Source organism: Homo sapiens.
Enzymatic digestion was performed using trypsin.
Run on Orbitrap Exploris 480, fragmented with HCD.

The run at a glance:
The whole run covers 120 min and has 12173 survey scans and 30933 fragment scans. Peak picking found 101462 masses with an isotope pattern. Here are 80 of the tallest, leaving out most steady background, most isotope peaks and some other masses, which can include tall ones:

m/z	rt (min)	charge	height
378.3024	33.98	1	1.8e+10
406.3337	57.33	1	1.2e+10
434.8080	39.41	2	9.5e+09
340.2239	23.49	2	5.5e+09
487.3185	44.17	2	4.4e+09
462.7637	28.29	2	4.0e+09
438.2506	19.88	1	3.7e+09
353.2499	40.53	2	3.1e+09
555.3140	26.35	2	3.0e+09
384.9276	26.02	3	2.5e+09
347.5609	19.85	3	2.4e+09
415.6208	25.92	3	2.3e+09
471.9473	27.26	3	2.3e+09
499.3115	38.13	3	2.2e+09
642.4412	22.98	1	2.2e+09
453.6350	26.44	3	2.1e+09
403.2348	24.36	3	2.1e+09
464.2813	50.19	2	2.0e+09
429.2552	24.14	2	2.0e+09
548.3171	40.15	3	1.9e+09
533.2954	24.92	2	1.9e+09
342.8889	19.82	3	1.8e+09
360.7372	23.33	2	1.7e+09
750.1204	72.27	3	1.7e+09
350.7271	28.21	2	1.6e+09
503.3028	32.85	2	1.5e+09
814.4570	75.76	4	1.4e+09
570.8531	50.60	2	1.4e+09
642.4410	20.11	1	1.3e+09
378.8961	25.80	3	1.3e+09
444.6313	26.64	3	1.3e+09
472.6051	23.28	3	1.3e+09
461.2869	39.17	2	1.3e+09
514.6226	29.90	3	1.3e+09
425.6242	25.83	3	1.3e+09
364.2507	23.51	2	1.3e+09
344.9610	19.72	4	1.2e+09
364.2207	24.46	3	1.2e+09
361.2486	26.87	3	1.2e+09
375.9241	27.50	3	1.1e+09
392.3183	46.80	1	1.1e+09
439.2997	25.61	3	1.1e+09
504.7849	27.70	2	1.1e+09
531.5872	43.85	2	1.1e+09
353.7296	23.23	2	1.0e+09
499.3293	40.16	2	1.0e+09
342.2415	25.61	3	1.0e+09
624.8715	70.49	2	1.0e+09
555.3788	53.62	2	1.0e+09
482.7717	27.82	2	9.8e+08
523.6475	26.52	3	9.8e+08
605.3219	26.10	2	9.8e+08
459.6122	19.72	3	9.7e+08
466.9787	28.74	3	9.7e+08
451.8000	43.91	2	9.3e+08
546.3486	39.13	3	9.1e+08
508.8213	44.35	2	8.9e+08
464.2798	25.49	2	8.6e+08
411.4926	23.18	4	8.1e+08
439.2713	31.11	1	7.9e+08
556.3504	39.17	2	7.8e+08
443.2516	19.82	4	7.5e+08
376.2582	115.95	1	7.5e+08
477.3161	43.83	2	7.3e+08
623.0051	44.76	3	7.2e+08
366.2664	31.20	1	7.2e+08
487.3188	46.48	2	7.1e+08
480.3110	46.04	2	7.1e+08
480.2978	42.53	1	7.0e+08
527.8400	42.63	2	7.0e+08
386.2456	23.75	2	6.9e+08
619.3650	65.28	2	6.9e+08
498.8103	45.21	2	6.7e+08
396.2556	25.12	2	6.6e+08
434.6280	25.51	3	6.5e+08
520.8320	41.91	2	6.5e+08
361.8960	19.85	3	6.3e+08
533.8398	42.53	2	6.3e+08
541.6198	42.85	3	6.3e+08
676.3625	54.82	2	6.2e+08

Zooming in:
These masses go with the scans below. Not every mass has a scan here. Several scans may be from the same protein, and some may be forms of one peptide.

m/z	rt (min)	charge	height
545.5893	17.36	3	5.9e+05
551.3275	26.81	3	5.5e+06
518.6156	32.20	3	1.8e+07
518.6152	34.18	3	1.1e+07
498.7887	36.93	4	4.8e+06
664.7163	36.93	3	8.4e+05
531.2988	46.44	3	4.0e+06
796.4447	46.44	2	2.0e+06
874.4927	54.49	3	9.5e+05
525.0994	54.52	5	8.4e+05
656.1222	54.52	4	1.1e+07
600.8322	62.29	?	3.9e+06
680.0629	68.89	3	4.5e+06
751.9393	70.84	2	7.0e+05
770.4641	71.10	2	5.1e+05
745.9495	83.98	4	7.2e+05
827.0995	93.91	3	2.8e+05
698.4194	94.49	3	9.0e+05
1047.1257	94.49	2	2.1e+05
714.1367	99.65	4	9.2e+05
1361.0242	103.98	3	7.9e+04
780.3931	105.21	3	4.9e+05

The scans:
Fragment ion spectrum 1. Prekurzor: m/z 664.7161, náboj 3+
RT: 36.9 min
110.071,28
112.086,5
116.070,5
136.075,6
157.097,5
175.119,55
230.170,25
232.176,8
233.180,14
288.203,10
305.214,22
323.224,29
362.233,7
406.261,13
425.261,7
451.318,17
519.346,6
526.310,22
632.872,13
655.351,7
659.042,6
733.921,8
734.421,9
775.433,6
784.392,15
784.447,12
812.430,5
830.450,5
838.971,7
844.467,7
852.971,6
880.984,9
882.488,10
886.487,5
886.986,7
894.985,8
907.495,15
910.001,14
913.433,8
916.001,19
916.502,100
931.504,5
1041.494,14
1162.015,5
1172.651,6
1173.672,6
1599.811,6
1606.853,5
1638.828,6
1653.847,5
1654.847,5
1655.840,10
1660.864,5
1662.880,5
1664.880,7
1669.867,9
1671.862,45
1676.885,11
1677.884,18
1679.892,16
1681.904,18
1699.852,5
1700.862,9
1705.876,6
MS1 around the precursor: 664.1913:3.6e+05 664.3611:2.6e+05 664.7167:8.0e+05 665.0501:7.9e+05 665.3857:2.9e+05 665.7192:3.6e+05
Interpretation: (+304.21)-TLK(+304.21)QEEETHIR
How sure: confident
Source protein: Platelet-activating factor acetylhydrolase (PLA2G7, Q13093)
Fragment ions:
imm H	110.071
imm R-NH3	112.086
y1	175.119
y2	288.203
intact tag	305.214
b1	406.261
y3	425.261
b2	519.346
y4	526.310
y5	655.351
parent-NH3³⁺	659.042
b7²⁺	733.921
b7²⁺ M+1	734.421
b8-H2O²⁺	775.433
y6	784.392
b8²⁺	784.447
b9-NH3²⁺	844.467
b9²⁺	852.971
y7	913.433
y8	1041.494

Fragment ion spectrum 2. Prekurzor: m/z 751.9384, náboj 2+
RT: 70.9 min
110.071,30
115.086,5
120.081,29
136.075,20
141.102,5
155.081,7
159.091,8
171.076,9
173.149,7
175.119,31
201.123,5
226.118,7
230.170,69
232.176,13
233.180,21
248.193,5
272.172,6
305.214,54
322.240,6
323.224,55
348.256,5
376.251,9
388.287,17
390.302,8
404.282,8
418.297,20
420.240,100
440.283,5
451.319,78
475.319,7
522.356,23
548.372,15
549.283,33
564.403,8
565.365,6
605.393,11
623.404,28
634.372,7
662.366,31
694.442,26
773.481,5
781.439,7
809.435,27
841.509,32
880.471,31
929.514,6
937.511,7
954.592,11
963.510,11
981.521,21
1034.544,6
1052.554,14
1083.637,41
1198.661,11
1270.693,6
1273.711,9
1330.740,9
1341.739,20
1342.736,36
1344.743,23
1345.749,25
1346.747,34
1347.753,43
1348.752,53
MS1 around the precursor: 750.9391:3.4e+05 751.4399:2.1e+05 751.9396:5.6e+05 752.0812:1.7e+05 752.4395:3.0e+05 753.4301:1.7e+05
Interpretation: (+304.21)-DEIFATAK(+304.21)
How sure: confident
Source protein: Myosin-11 (MYH11, P35749)
Fragment ions:
imm F	120.081
intact tag	305.214
b1	420.240
y1	451.319
y2	522.356
b2	549.283
y3-H2O	605.393
y3	623.404
a3	634.372
b3	662.366
y4	694.442
a4	781.439
b4	809.435
y5	841.509
b5	880.471
y6	954.592
b6-H2O	963.510
b6	981.521
b7-H2O	1034.544
b7	1052.554
y7	1083.637

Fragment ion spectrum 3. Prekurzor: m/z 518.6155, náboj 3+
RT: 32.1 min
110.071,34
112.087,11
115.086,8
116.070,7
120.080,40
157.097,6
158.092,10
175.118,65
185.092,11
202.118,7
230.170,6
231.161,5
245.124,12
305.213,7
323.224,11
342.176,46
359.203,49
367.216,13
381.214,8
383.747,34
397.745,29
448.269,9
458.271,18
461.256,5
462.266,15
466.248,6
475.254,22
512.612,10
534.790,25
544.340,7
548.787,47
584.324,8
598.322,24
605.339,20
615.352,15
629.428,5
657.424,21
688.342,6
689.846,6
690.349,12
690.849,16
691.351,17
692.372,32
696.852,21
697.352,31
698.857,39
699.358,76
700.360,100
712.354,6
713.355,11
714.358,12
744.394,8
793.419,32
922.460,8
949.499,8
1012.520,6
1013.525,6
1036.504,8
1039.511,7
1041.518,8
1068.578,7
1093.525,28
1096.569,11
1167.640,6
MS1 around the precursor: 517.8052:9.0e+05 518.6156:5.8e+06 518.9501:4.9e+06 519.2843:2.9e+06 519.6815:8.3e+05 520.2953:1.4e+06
Interpretation: (+304.21)-RGNETSFVPSR
How sure: confident
Source protein: Myosin-11 (MYH11, P35749)
Fragment ions:
imm R-NH3	112.087
imm F	120.080
PS-CO internal	157.097
y1-NH3	158.092
y1	175.118
PS internal	185.092
b1²⁺	231.161
y2-NH3	245.124
intact tag	305.213
y3-NH3	342.176
y3	359.203
b4²⁺	381.214
y4	458.271
b6-H2O²⁺	466.248
b6²⁺	475.254
parent-H2O³⁺	512.612
b7²⁺	548.787
b8²⁺	598.322
y5	605.339
b3-NH3	615.352
y6	692.372
b4-NH3	744.394
y7	793.419
y8	922.460
b6	949.499
y9	1036.504
a7	1068.578
y10	1093.525
b7	1096.569

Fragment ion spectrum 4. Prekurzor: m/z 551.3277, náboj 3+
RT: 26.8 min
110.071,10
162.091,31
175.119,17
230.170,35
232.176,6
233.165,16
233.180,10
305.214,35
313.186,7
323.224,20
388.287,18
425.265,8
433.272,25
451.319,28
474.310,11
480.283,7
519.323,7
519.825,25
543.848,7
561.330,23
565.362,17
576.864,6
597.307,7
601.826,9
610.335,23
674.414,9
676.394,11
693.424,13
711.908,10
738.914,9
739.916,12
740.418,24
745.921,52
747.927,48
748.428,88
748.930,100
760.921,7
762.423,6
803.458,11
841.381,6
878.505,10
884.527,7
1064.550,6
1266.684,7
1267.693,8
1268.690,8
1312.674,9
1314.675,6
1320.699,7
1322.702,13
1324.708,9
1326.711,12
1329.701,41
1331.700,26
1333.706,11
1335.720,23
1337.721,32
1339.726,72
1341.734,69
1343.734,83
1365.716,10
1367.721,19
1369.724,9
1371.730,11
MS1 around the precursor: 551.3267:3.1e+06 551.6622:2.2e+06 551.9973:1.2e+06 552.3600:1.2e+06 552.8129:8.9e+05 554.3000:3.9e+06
Interpretation: (+304.21)-QQLERQNK(+304.21)
How sure: probable
Source protein: Myosin-11 (MYH11, P35749) (or a close relative)
Fragment ions:
intact tag	305.214
y4²⁺	425.265
b1	433.272
y1	451.319
b5²⁺	480.283
b2	561.330
y2	565.362
b3	674.414
y3-NH3	676.394
y3	693.424
b4	803.458

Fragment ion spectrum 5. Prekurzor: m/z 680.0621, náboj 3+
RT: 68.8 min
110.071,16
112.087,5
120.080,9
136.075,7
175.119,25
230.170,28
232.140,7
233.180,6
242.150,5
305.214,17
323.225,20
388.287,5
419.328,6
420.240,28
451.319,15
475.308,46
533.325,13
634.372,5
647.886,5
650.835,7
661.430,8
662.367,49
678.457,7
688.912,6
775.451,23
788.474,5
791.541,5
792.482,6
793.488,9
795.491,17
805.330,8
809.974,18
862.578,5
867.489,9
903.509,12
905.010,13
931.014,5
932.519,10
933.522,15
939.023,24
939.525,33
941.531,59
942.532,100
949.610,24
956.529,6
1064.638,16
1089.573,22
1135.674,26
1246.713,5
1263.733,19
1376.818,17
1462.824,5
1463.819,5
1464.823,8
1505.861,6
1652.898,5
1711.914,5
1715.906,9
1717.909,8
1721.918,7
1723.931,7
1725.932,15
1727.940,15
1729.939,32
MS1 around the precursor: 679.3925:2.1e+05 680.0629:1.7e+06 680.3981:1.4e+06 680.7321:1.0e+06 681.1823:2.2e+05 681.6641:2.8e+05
Interpretation: none found

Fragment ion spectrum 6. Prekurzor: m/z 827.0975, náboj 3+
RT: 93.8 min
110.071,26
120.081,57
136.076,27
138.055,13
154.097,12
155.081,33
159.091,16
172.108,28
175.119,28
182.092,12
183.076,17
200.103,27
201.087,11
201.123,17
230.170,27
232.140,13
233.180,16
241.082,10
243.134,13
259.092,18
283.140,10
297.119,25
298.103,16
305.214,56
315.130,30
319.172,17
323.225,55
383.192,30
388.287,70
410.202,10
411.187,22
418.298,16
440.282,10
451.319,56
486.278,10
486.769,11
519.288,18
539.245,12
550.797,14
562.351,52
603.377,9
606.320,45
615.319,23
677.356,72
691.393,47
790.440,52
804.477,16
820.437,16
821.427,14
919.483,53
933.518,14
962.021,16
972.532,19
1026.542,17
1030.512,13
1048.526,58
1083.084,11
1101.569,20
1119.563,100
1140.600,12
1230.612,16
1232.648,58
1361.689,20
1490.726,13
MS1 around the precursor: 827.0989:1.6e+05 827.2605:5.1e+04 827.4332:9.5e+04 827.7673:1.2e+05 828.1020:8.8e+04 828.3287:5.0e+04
Interpretation: QADLEK(+304.21)EELAEELASSLSGR
How sure: confident
Source protein: Myosin-11 (MYH11, P35749)
Fragment ions:
a2	172.108
y1	175.119
b2-H2O	182.092
b2-NH3	183.076
b2	200.103
AE internal	201.087
SL internal	201.123
y2	232.140
EE-H2O internal	241.082
LE internal	243.134
EE internal	259.092
b3-H2O	297.119
b3-NH3	298.103
intact tag	305.214
b3	315.130
y3	319.172
b4-H2O	410.202
b4-NH3	411.187
b6-H2O²⁺	486.278
b6-NH3²⁺	486.769
y5	519.288
b5-H2O	539.245
b7-H2O²⁺	550.797
EK(+304.21) internal	562.351
y6	606.320
b8-H2O²⁺	615.319
y7	677.356
EK(+304.21)E internal	691.393
y8	790.440
LEK(+304.21)E internal	804.477
EK(+304.21)EE internal	820.437
parent-NH3³⁺	821.427
y9	919.483
y15²⁺	962.021
b6-NH3	972.532
y16²⁺	1026.542
y10-H2O	1030.512
y10	1048.526
y17²⁺	1083.084
b7-NH3	1101.569
y11	1119.563
y18²⁺	1140.600
b8-NH3	1230.612
y12	1232.648
y13	1361.689
y14	1490.726

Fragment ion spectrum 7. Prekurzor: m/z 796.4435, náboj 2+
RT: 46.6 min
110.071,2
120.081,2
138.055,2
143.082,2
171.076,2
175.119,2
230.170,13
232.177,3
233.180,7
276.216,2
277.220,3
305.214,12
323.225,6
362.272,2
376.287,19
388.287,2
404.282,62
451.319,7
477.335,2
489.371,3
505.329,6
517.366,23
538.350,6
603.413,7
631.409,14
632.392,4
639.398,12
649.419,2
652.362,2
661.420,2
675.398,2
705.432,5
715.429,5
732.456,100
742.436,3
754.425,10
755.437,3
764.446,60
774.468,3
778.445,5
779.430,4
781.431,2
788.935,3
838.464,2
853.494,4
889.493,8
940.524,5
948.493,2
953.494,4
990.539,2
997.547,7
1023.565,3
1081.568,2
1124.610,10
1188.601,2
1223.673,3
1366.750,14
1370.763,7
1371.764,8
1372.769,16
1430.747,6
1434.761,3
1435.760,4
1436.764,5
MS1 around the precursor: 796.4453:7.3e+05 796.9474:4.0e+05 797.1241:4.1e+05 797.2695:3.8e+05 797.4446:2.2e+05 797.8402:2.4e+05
Interpretation: (+304.21)-VTM(+15.99)SVDTSK(+304.21)
How sure: confident
Source protein: Immunoglobulin heavy variable 4-28 (IGHV4-28, A0A0C4DH34)
Fragment ions:
intact tag	305.214
a1	376.287
b1	404.282
y1	451.319
a2	477.335
b2	505.329
y2	538.350
y3	639.398
b3	652.362
b4-CH4SO	675.398
y4	754.425
parent-CH4SO²⁺	764.446
b5-CH4SO	774.468
b5	838.464
y5	853.494
b6-CH4SO	889.493
y6	940.524
b6	953.494
b7-CH4SO	990.539
y7-CH4SO	1023.565
y8-CH4SO	1124.610
y8	1188.601

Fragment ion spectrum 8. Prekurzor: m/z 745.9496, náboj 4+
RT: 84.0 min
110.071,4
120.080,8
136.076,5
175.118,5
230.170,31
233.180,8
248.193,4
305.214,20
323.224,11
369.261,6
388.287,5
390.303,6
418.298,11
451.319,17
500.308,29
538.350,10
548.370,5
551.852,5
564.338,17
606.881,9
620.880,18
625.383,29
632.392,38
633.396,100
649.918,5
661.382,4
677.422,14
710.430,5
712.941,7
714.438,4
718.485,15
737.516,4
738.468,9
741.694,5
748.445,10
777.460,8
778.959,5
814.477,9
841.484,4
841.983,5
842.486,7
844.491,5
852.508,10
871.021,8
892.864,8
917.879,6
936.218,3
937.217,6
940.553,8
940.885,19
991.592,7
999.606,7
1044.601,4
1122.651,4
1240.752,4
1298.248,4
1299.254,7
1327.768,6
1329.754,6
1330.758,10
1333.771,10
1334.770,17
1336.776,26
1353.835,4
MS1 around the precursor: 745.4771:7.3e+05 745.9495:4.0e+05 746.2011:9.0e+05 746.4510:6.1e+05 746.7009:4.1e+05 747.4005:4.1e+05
Interpretation: (+304.21)-K(+304.21)FDQLLAEE(+14.02)K(+304.21)NISSK(+304.21)
How sure: probable
Source protein: Myosin-11 (MYH11, P35749)
Fragment ions:
imm F	120.080
intact tag	305.214
b1²⁺	369.261
y1	451.319
b3²⁺	500.308
y2	538.350
b4²⁺	564.338
b5²⁺	620.880
y3	625.383
b6²⁺	677.422
b10³⁺	710.430
b7²⁺	712.941
y7²⁺	714.438
b1	737.516
y4	738.468
parent-NH3⁴⁺	741.694
b11³⁺	748.445
b8²⁺	777.460
y8²⁺	778.959
y9²⁺	814.477
y5	852.508
y10²⁺	871.021
y12²⁺	991.592
b3	999.606
b5	1240.752
b6	1353.835

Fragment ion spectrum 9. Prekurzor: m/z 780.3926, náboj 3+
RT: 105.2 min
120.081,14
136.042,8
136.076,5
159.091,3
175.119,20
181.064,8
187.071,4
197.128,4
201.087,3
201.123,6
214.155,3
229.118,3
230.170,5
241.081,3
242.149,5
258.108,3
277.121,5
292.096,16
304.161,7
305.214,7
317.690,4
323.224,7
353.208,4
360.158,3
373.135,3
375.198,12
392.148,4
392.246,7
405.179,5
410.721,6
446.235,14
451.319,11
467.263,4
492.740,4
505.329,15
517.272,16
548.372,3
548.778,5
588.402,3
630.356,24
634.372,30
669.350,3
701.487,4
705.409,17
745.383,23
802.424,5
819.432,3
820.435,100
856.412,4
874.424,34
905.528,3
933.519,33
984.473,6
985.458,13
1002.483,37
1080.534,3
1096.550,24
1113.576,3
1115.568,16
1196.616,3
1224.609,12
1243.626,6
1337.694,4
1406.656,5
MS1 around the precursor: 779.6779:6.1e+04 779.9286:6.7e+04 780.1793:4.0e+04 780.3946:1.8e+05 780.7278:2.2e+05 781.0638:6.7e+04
Interpretation: (+304.21)-SLEADLM(+31.99)QLQEDLAAAER
How sure: probable
Source protein: Myosin-11 (MYH11, P35749)
Fragment ions:
y1	175.119
AD internal	187.071
EA internal	201.087
DL-CO internal	201.123
QL-CO internal	214.155
DL internal	229.118
QL internal	242.149
QE internal	258.108
LM(+31.99) internal	277.121
M(+31.99)Q internal	292.096
y2	304.161
intact tag	305.214
QED internal	373.135
y3	375.198
DLM(+31.99) internal	392.148
b1	392.246
LM(+31.99)Q internal	405.179
y4	446.235
y9-H2O²⁺	492.740
b2	505.329
y5	517.272
y6	630.356
b3	634.372
b4	705.409
y7	745.383
b5-H2O	802.424
b5	820.435
y8-H2O	856.412
y8	874.424
a6	905.528
b6	933.519
y9-H2O	984.473
y9-NH3	985.458
y9	1002.483
b7	1096.550
y10	1115.568
a8	1196.616
b8	1224.609
y11	1243.626
b9	1337.694
y12	1406.656

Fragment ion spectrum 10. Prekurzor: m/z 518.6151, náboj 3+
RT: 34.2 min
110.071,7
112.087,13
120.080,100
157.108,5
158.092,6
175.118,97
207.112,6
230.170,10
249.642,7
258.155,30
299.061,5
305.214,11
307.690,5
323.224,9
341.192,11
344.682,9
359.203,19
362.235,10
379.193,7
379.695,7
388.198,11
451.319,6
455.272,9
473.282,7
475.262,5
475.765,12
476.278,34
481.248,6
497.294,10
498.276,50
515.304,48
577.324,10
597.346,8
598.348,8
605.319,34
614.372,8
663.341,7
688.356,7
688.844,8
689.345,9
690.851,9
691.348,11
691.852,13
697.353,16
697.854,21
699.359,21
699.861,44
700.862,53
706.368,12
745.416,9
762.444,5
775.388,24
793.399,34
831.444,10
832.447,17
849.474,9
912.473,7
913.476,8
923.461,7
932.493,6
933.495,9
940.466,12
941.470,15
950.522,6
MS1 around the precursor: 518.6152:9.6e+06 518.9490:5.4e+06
Interpretation: (+304.21)-GNETSFVPSRR
How sure: confident
Source protein: Myosin-11 (MYH11, P35749)
Fragment ions:
imm R-NH3	112.087
imm F	120.080
y1-H2O	157.108
y1-NH3	158.092
y1	175.118
y4-NH3²⁺	249.642
y4²⁺	258.155
intact tag	305.214
y5²⁺	307.690
PSR internal	341.192
b1	362.235
y8²⁺	475.262
b2	476.278
y4-H2O	497.294
y4-NH3	498.276
y4	515.304
a3	577.324
y5-NH3	597.346
b3	605.319
y5	614.372
b4-H2O	688.356
b4-NH3	689.345
b4	706.368
b5-H2O	775.388
b5	793.399
y7-NH3	831.444
a6	912.473
y8-NH3	932.493
b6	940.466

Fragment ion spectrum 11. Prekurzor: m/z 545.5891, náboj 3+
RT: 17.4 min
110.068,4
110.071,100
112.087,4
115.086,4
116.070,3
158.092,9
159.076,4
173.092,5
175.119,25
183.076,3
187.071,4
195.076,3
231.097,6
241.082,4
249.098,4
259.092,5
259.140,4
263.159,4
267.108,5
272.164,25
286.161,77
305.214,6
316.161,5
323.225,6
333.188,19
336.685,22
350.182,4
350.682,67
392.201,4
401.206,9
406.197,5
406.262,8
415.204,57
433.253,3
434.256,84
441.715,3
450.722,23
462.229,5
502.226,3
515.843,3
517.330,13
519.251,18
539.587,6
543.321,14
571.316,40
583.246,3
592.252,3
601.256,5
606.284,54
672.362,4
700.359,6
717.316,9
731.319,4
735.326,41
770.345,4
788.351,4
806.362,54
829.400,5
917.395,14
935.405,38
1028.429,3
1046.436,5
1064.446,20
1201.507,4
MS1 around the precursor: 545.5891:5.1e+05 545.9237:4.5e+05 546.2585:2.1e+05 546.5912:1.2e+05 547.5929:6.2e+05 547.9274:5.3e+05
Interpretation: (+304.21)-EHEEAESGEGTR
How sure: confident
Source protein: Solute carrier family 12 member 4 (SLC12A4, Q9UP95)
Fragment ions:
imm H	110.071
imm R-NH3	112.087
y1-NH3	158.092
GT internal	159.076
y1	175.119
GE internal	187.071
EE-CO internal	231.097
EE-H2O internal	241.082
HE-H2O internal	249.098
EE internal	259.092
y2-NH3	259.140
HE internal	267.108
b2²⁺	286.161
intact tag	305.214
y3-NH3	316.161
y3	333.188
b3²⁺	350.682
b4-H2O²⁺	406.197
a1	406.262
b4²⁺	415.204
b1	434.256
b5-H2O²⁺	441.715
b5²⁺	450.722
y4	462.229
y5-NH3	502.226
y5	519.251
parent-H2O³⁺	539.587
a2	543.321
b2	571.316
y11-H2O²⁺	592.252
y11²⁺	601.256
y6	606.284
a3	672.362
b3	700.359
y7-H2O	717.316
y7	735.326
y8-H2O	788.351
y8	806.362
b4	829.400
y9-H2O	917.395
y9	935.405
y10-H2O	1046.436
y10	1064.446
y11	1201.507

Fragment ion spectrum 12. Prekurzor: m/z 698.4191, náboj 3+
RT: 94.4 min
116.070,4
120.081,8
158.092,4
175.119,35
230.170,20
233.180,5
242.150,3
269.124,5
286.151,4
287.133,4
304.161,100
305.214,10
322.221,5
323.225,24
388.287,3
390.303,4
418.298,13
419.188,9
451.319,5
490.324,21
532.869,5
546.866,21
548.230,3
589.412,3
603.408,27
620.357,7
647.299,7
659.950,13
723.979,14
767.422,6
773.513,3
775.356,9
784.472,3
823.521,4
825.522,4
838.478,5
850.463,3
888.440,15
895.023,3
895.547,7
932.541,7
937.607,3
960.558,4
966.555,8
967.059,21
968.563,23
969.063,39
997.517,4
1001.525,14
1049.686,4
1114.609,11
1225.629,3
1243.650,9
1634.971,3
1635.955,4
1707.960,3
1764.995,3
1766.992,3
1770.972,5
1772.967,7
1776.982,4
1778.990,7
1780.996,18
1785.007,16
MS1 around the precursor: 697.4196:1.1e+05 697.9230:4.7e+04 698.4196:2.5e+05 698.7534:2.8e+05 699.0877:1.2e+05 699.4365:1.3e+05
Interpretation: (+304.21)-LK(+304.21)EILLQVEDER
How sure: confident
Source protein: Myosin-11 (MYH11, P35749)
Fragment ions:
y1-NH3	158.092
y1	175.119
LQ internal	242.150
y2-H2O	286.151
y2-NH3	287.133
y2	304.161
intact tag	305.214
a1	390.303
b1	418.298
y3	419.188
b3²⁺	490.324
b4²⁺	546.866
y4	548.230
b5²⁺	603.408
y5	647.299
b6²⁺	659.950
b7²⁺	723.979
b8²⁺	773.513
y6	775.356
y11²⁺	838.478
y7	888.440
b10²⁺	895.547
y8	1001.525
y9	1114.609
y10	1243.650

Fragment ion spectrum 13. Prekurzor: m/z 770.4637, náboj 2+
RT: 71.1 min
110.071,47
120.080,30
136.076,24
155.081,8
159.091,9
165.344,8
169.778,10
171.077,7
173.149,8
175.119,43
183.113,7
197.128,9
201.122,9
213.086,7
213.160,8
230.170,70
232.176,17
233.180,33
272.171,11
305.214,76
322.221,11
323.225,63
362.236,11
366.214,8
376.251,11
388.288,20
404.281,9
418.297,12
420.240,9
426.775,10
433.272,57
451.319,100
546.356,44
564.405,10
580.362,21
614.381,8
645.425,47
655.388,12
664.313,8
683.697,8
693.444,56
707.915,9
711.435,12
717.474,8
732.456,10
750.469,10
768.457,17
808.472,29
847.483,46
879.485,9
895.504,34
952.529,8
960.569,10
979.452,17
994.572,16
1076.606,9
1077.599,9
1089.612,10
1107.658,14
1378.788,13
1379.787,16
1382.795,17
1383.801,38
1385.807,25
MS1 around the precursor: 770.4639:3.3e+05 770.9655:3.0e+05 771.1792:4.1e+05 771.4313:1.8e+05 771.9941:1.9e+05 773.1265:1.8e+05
Interpretation: (+304.21)-QLVSN(+0.98)LEK(+304.21)
How sure: confident
Source protein: Myosin-11 (MYH11, P35749)
Fragment ions:
intact tag	305.214
b1	433.272
y1	451.319
b2	546.356
y2	580.362
b3	645.425
y3	693.444
b4	732.456
y4	808.472
b5	847.483
y5	895.504
b6	960.569
y6	994.572
b7	1089.612
y7	1107.658

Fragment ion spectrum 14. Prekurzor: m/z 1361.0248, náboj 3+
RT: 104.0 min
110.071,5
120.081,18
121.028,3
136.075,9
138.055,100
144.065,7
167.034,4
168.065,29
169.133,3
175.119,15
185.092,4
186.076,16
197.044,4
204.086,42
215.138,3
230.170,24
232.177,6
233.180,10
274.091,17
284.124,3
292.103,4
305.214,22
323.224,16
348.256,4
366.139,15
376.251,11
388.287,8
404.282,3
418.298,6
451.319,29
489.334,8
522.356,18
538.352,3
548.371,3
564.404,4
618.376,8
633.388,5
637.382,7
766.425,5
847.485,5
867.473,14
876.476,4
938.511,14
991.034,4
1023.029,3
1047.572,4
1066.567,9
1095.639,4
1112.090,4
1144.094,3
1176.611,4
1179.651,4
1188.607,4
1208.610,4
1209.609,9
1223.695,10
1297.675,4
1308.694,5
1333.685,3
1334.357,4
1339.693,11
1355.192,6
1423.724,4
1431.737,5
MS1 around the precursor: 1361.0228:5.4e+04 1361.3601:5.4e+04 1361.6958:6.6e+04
Interpretation: (+304.21)-ALETQM(+15.99)EEMK(+304.21)TQLEELEDELQATEDAK(+304.21)
How sure: likely
Alternatives: (+304.21)-ALETQMEEM(+15.99)K(+304.21)TQLEELEDELQATEDAK(+304.21), unlikely
Source protein: Myosin-11 (MYH11, P35749)
Fragment ions (first sequence):
intact tag	305.214
a1	348.256
b1	376.251
y1	451.319
b2	489.334
y2	522.356
b3	618.376
y3	637.382
y4	766.425
b5	847.485
y5	867.473
y6	938.511
b12²⁺	1023.029
y7	1066.567
b14²⁺	1144.094
y8	1179.651
b8-CH4SO	1188.607
b15²⁺	1208.610
y9	1308.694
parent-CH4SO³⁺	1339.693
y10	1423.724

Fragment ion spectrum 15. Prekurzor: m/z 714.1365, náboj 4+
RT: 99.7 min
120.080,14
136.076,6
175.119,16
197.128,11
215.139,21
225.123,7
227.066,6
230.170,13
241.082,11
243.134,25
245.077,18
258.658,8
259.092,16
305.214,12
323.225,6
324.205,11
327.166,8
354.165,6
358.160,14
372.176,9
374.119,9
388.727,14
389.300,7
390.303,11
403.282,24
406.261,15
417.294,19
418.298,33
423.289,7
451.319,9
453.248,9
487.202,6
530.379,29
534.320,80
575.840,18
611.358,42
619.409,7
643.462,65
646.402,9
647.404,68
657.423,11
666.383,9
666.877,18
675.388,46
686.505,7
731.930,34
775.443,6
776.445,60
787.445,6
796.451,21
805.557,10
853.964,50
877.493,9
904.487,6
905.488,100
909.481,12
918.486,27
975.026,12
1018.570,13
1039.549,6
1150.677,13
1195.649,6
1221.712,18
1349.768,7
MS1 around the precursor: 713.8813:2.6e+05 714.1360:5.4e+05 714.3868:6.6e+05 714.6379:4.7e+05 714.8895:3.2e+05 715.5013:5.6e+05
Interpretation: (+304.21)-TQLEELEDELQATEDAK(+304.21)LR(+14.02)
How sure: unlikely
Alternatives: (+304.21)-TQLEELEDELQATED(+14.02)AK(+304.21)LR, unlikely; (+304.21)-TQLEELEDELQATE(+14.02)DAK(+304.21)LR, unlikely
Source protein: Myosin-11 (MYH11, P35749) (or a close relative), if the peptide is right
Fragment ions (first sequence):
LE-CO internal	215.139
LE-H2O internal	225.123
ED-H2O internal	227.066
EE-H2O internal	241.082
LE internal	243.134
ED internal	245.077
EE internal	259.092
intact tag	305.214
LEE-H2O internal	354.165
LED internal	358.160
LEE internal	372.176
EDE internal	374.119
y4²⁺	403.282
b1	406.261
ELED internal	487.202
b2	534.320
y7²⁺	575.840
y8²⁺	611.358
a3	619.409
b3	647.404
y9-H2O²⁺	666.383
y9-NH3²⁺	666.877
y9²⁺	675.388
y10²⁺	731.930
b4	776.445
y11-H2O²⁺	787.445
y11²⁺	796.451
y4	805.557
y12²⁺	853.964
a5	877.493
b5	905.488
y13-H2O²⁺	909.481
y13²⁺	918.486
y14²⁺	975.026
b6	1018.570
y15²⁺	1039.549
y7	1150.677
y8	1221.712
y9	1349.768

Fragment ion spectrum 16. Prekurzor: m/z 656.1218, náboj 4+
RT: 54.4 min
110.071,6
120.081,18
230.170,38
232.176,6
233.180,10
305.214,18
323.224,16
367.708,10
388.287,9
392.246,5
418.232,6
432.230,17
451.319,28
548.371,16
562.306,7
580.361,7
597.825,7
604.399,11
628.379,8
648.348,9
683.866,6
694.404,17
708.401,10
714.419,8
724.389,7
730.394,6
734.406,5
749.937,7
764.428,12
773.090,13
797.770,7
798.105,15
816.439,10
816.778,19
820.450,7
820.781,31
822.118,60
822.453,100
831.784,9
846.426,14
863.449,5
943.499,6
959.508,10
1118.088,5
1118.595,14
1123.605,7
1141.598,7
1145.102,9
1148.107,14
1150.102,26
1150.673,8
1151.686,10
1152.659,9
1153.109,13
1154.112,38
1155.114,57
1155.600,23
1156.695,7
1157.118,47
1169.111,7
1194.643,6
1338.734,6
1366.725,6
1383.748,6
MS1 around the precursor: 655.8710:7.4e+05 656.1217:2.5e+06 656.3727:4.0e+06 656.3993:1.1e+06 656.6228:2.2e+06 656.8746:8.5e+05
Interpretation: (+304.21)-ASRDEIFATAK(+304.21)ENEK(+304.21)
How sure: confident
Source protein: Myosin-11 (MYH11, P35749)
Fragment ions:
imm F	120.081
intact tag	305.214
b4²⁺	367.708
b5²⁺	432.230
y1	451.319
b7²⁺	562.306
y2	580.361
b8²⁺	597.825
y5²⁺	628.379
b9²⁺	648.348
b10²⁺	683.866
y3	694.404
y7²⁺	714.419
b14³⁺	724.389
b4	734.406
y8²⁺	749.937
b5-NH3	846.426
b5	863.449
b6-NH3	959.508
b7	1123.605
b8	1194.643
a10	1338.734
b10	1366.725

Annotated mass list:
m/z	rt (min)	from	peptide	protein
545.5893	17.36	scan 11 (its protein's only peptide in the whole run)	(+304.21)-EHEEAESGEGTR	SLC12A4 (rests on one peptide)
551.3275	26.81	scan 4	(+304.21)-QQLERQNK(+304.21)	MYH11 (or a close relative)
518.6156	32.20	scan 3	(+304.21)-RGNETSFVPSR	MYH11
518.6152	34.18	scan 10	(+304.21)-GNETSFVPSRR	MYH11
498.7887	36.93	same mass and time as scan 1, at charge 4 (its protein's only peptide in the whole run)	(+304.21)-TLK(+304.21)QEEETHIR	PLA2G7 (rests on one peptide)
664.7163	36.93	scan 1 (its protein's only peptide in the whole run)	(+304.21)-TLK(+304.21)QEEETHIR	PLA2G7 (rests on one peptide)
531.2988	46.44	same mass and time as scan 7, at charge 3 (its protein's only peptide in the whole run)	(+304.21)-VTM(+15.99)SVDTSK(+304.21)	IGHV4-28 (rests on one peptide)
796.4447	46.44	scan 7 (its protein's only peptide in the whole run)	(+304.21)-VTM(+15.99)SVDTSK(+304.21)	IGHV4-28 (rests on one peptide)
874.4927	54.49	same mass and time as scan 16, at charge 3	(+304.21)-ASRDEIFATAK(+304.21)ENEK(+304.21)	MYH11
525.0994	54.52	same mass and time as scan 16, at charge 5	(+304.21)-ASRDEIFATAK(+304.21)ENEK(+304.21)	MYH11
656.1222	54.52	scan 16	(+304.21)-ASRDEIFATAK(+304.21)ENEK(+304.21)	MYH11
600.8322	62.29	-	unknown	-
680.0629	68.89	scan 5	unknown	-
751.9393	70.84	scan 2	(+304.21)-DEIFATAK(+304.21)	MYH11
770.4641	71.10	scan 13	(+304.21)-QLVSN(+0.98)LEK(+304.21)	MYH11
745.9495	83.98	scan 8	(+304.21)-K(+304.21)FDQLLAEE(+14.02)K(+304.21)NISSK(+304.21)	MYH11
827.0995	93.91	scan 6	QADLEK(+304.21)EELAEELASSLSGR	MYH11
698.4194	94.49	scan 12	(+304.21)-LK(+304.21)EILLQVEDER	MYH11
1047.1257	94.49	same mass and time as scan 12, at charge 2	(+304.21)-LK(+304.21)EILLQVEDER	MYH11
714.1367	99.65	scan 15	(+304.21)-TQLEELEDELQATEDAK(+304.21)LR(+14.02) (only a guess)	MYH11 (or a close relative), if the peptide is right
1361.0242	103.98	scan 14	(+304.21)-ALETQM(+15.99)EEMK(+304.21)TQLEELEDELQATEDAK(+304.21) (site uncertain)	MYH11
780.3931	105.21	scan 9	(+304.21)-SLEADLM(+31.99)QLQEDLAAAER	MYH11

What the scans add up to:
- Scans 2, 3, 4, 6, 8, 9, 10, 12, 13, 14 and 16: 11 peptides of Myosin-11 (MYH11, P35749). These scans cover residues 1441-1448, 1452-1466, 1536-1562, 1666-1680, 1684-1701, 1705-1724, 1788-1795, 1851-1862 and 1930-1941 of its 1972 residues. 1 of the peptides could also come from a close relative. Scan 15 may belong here too.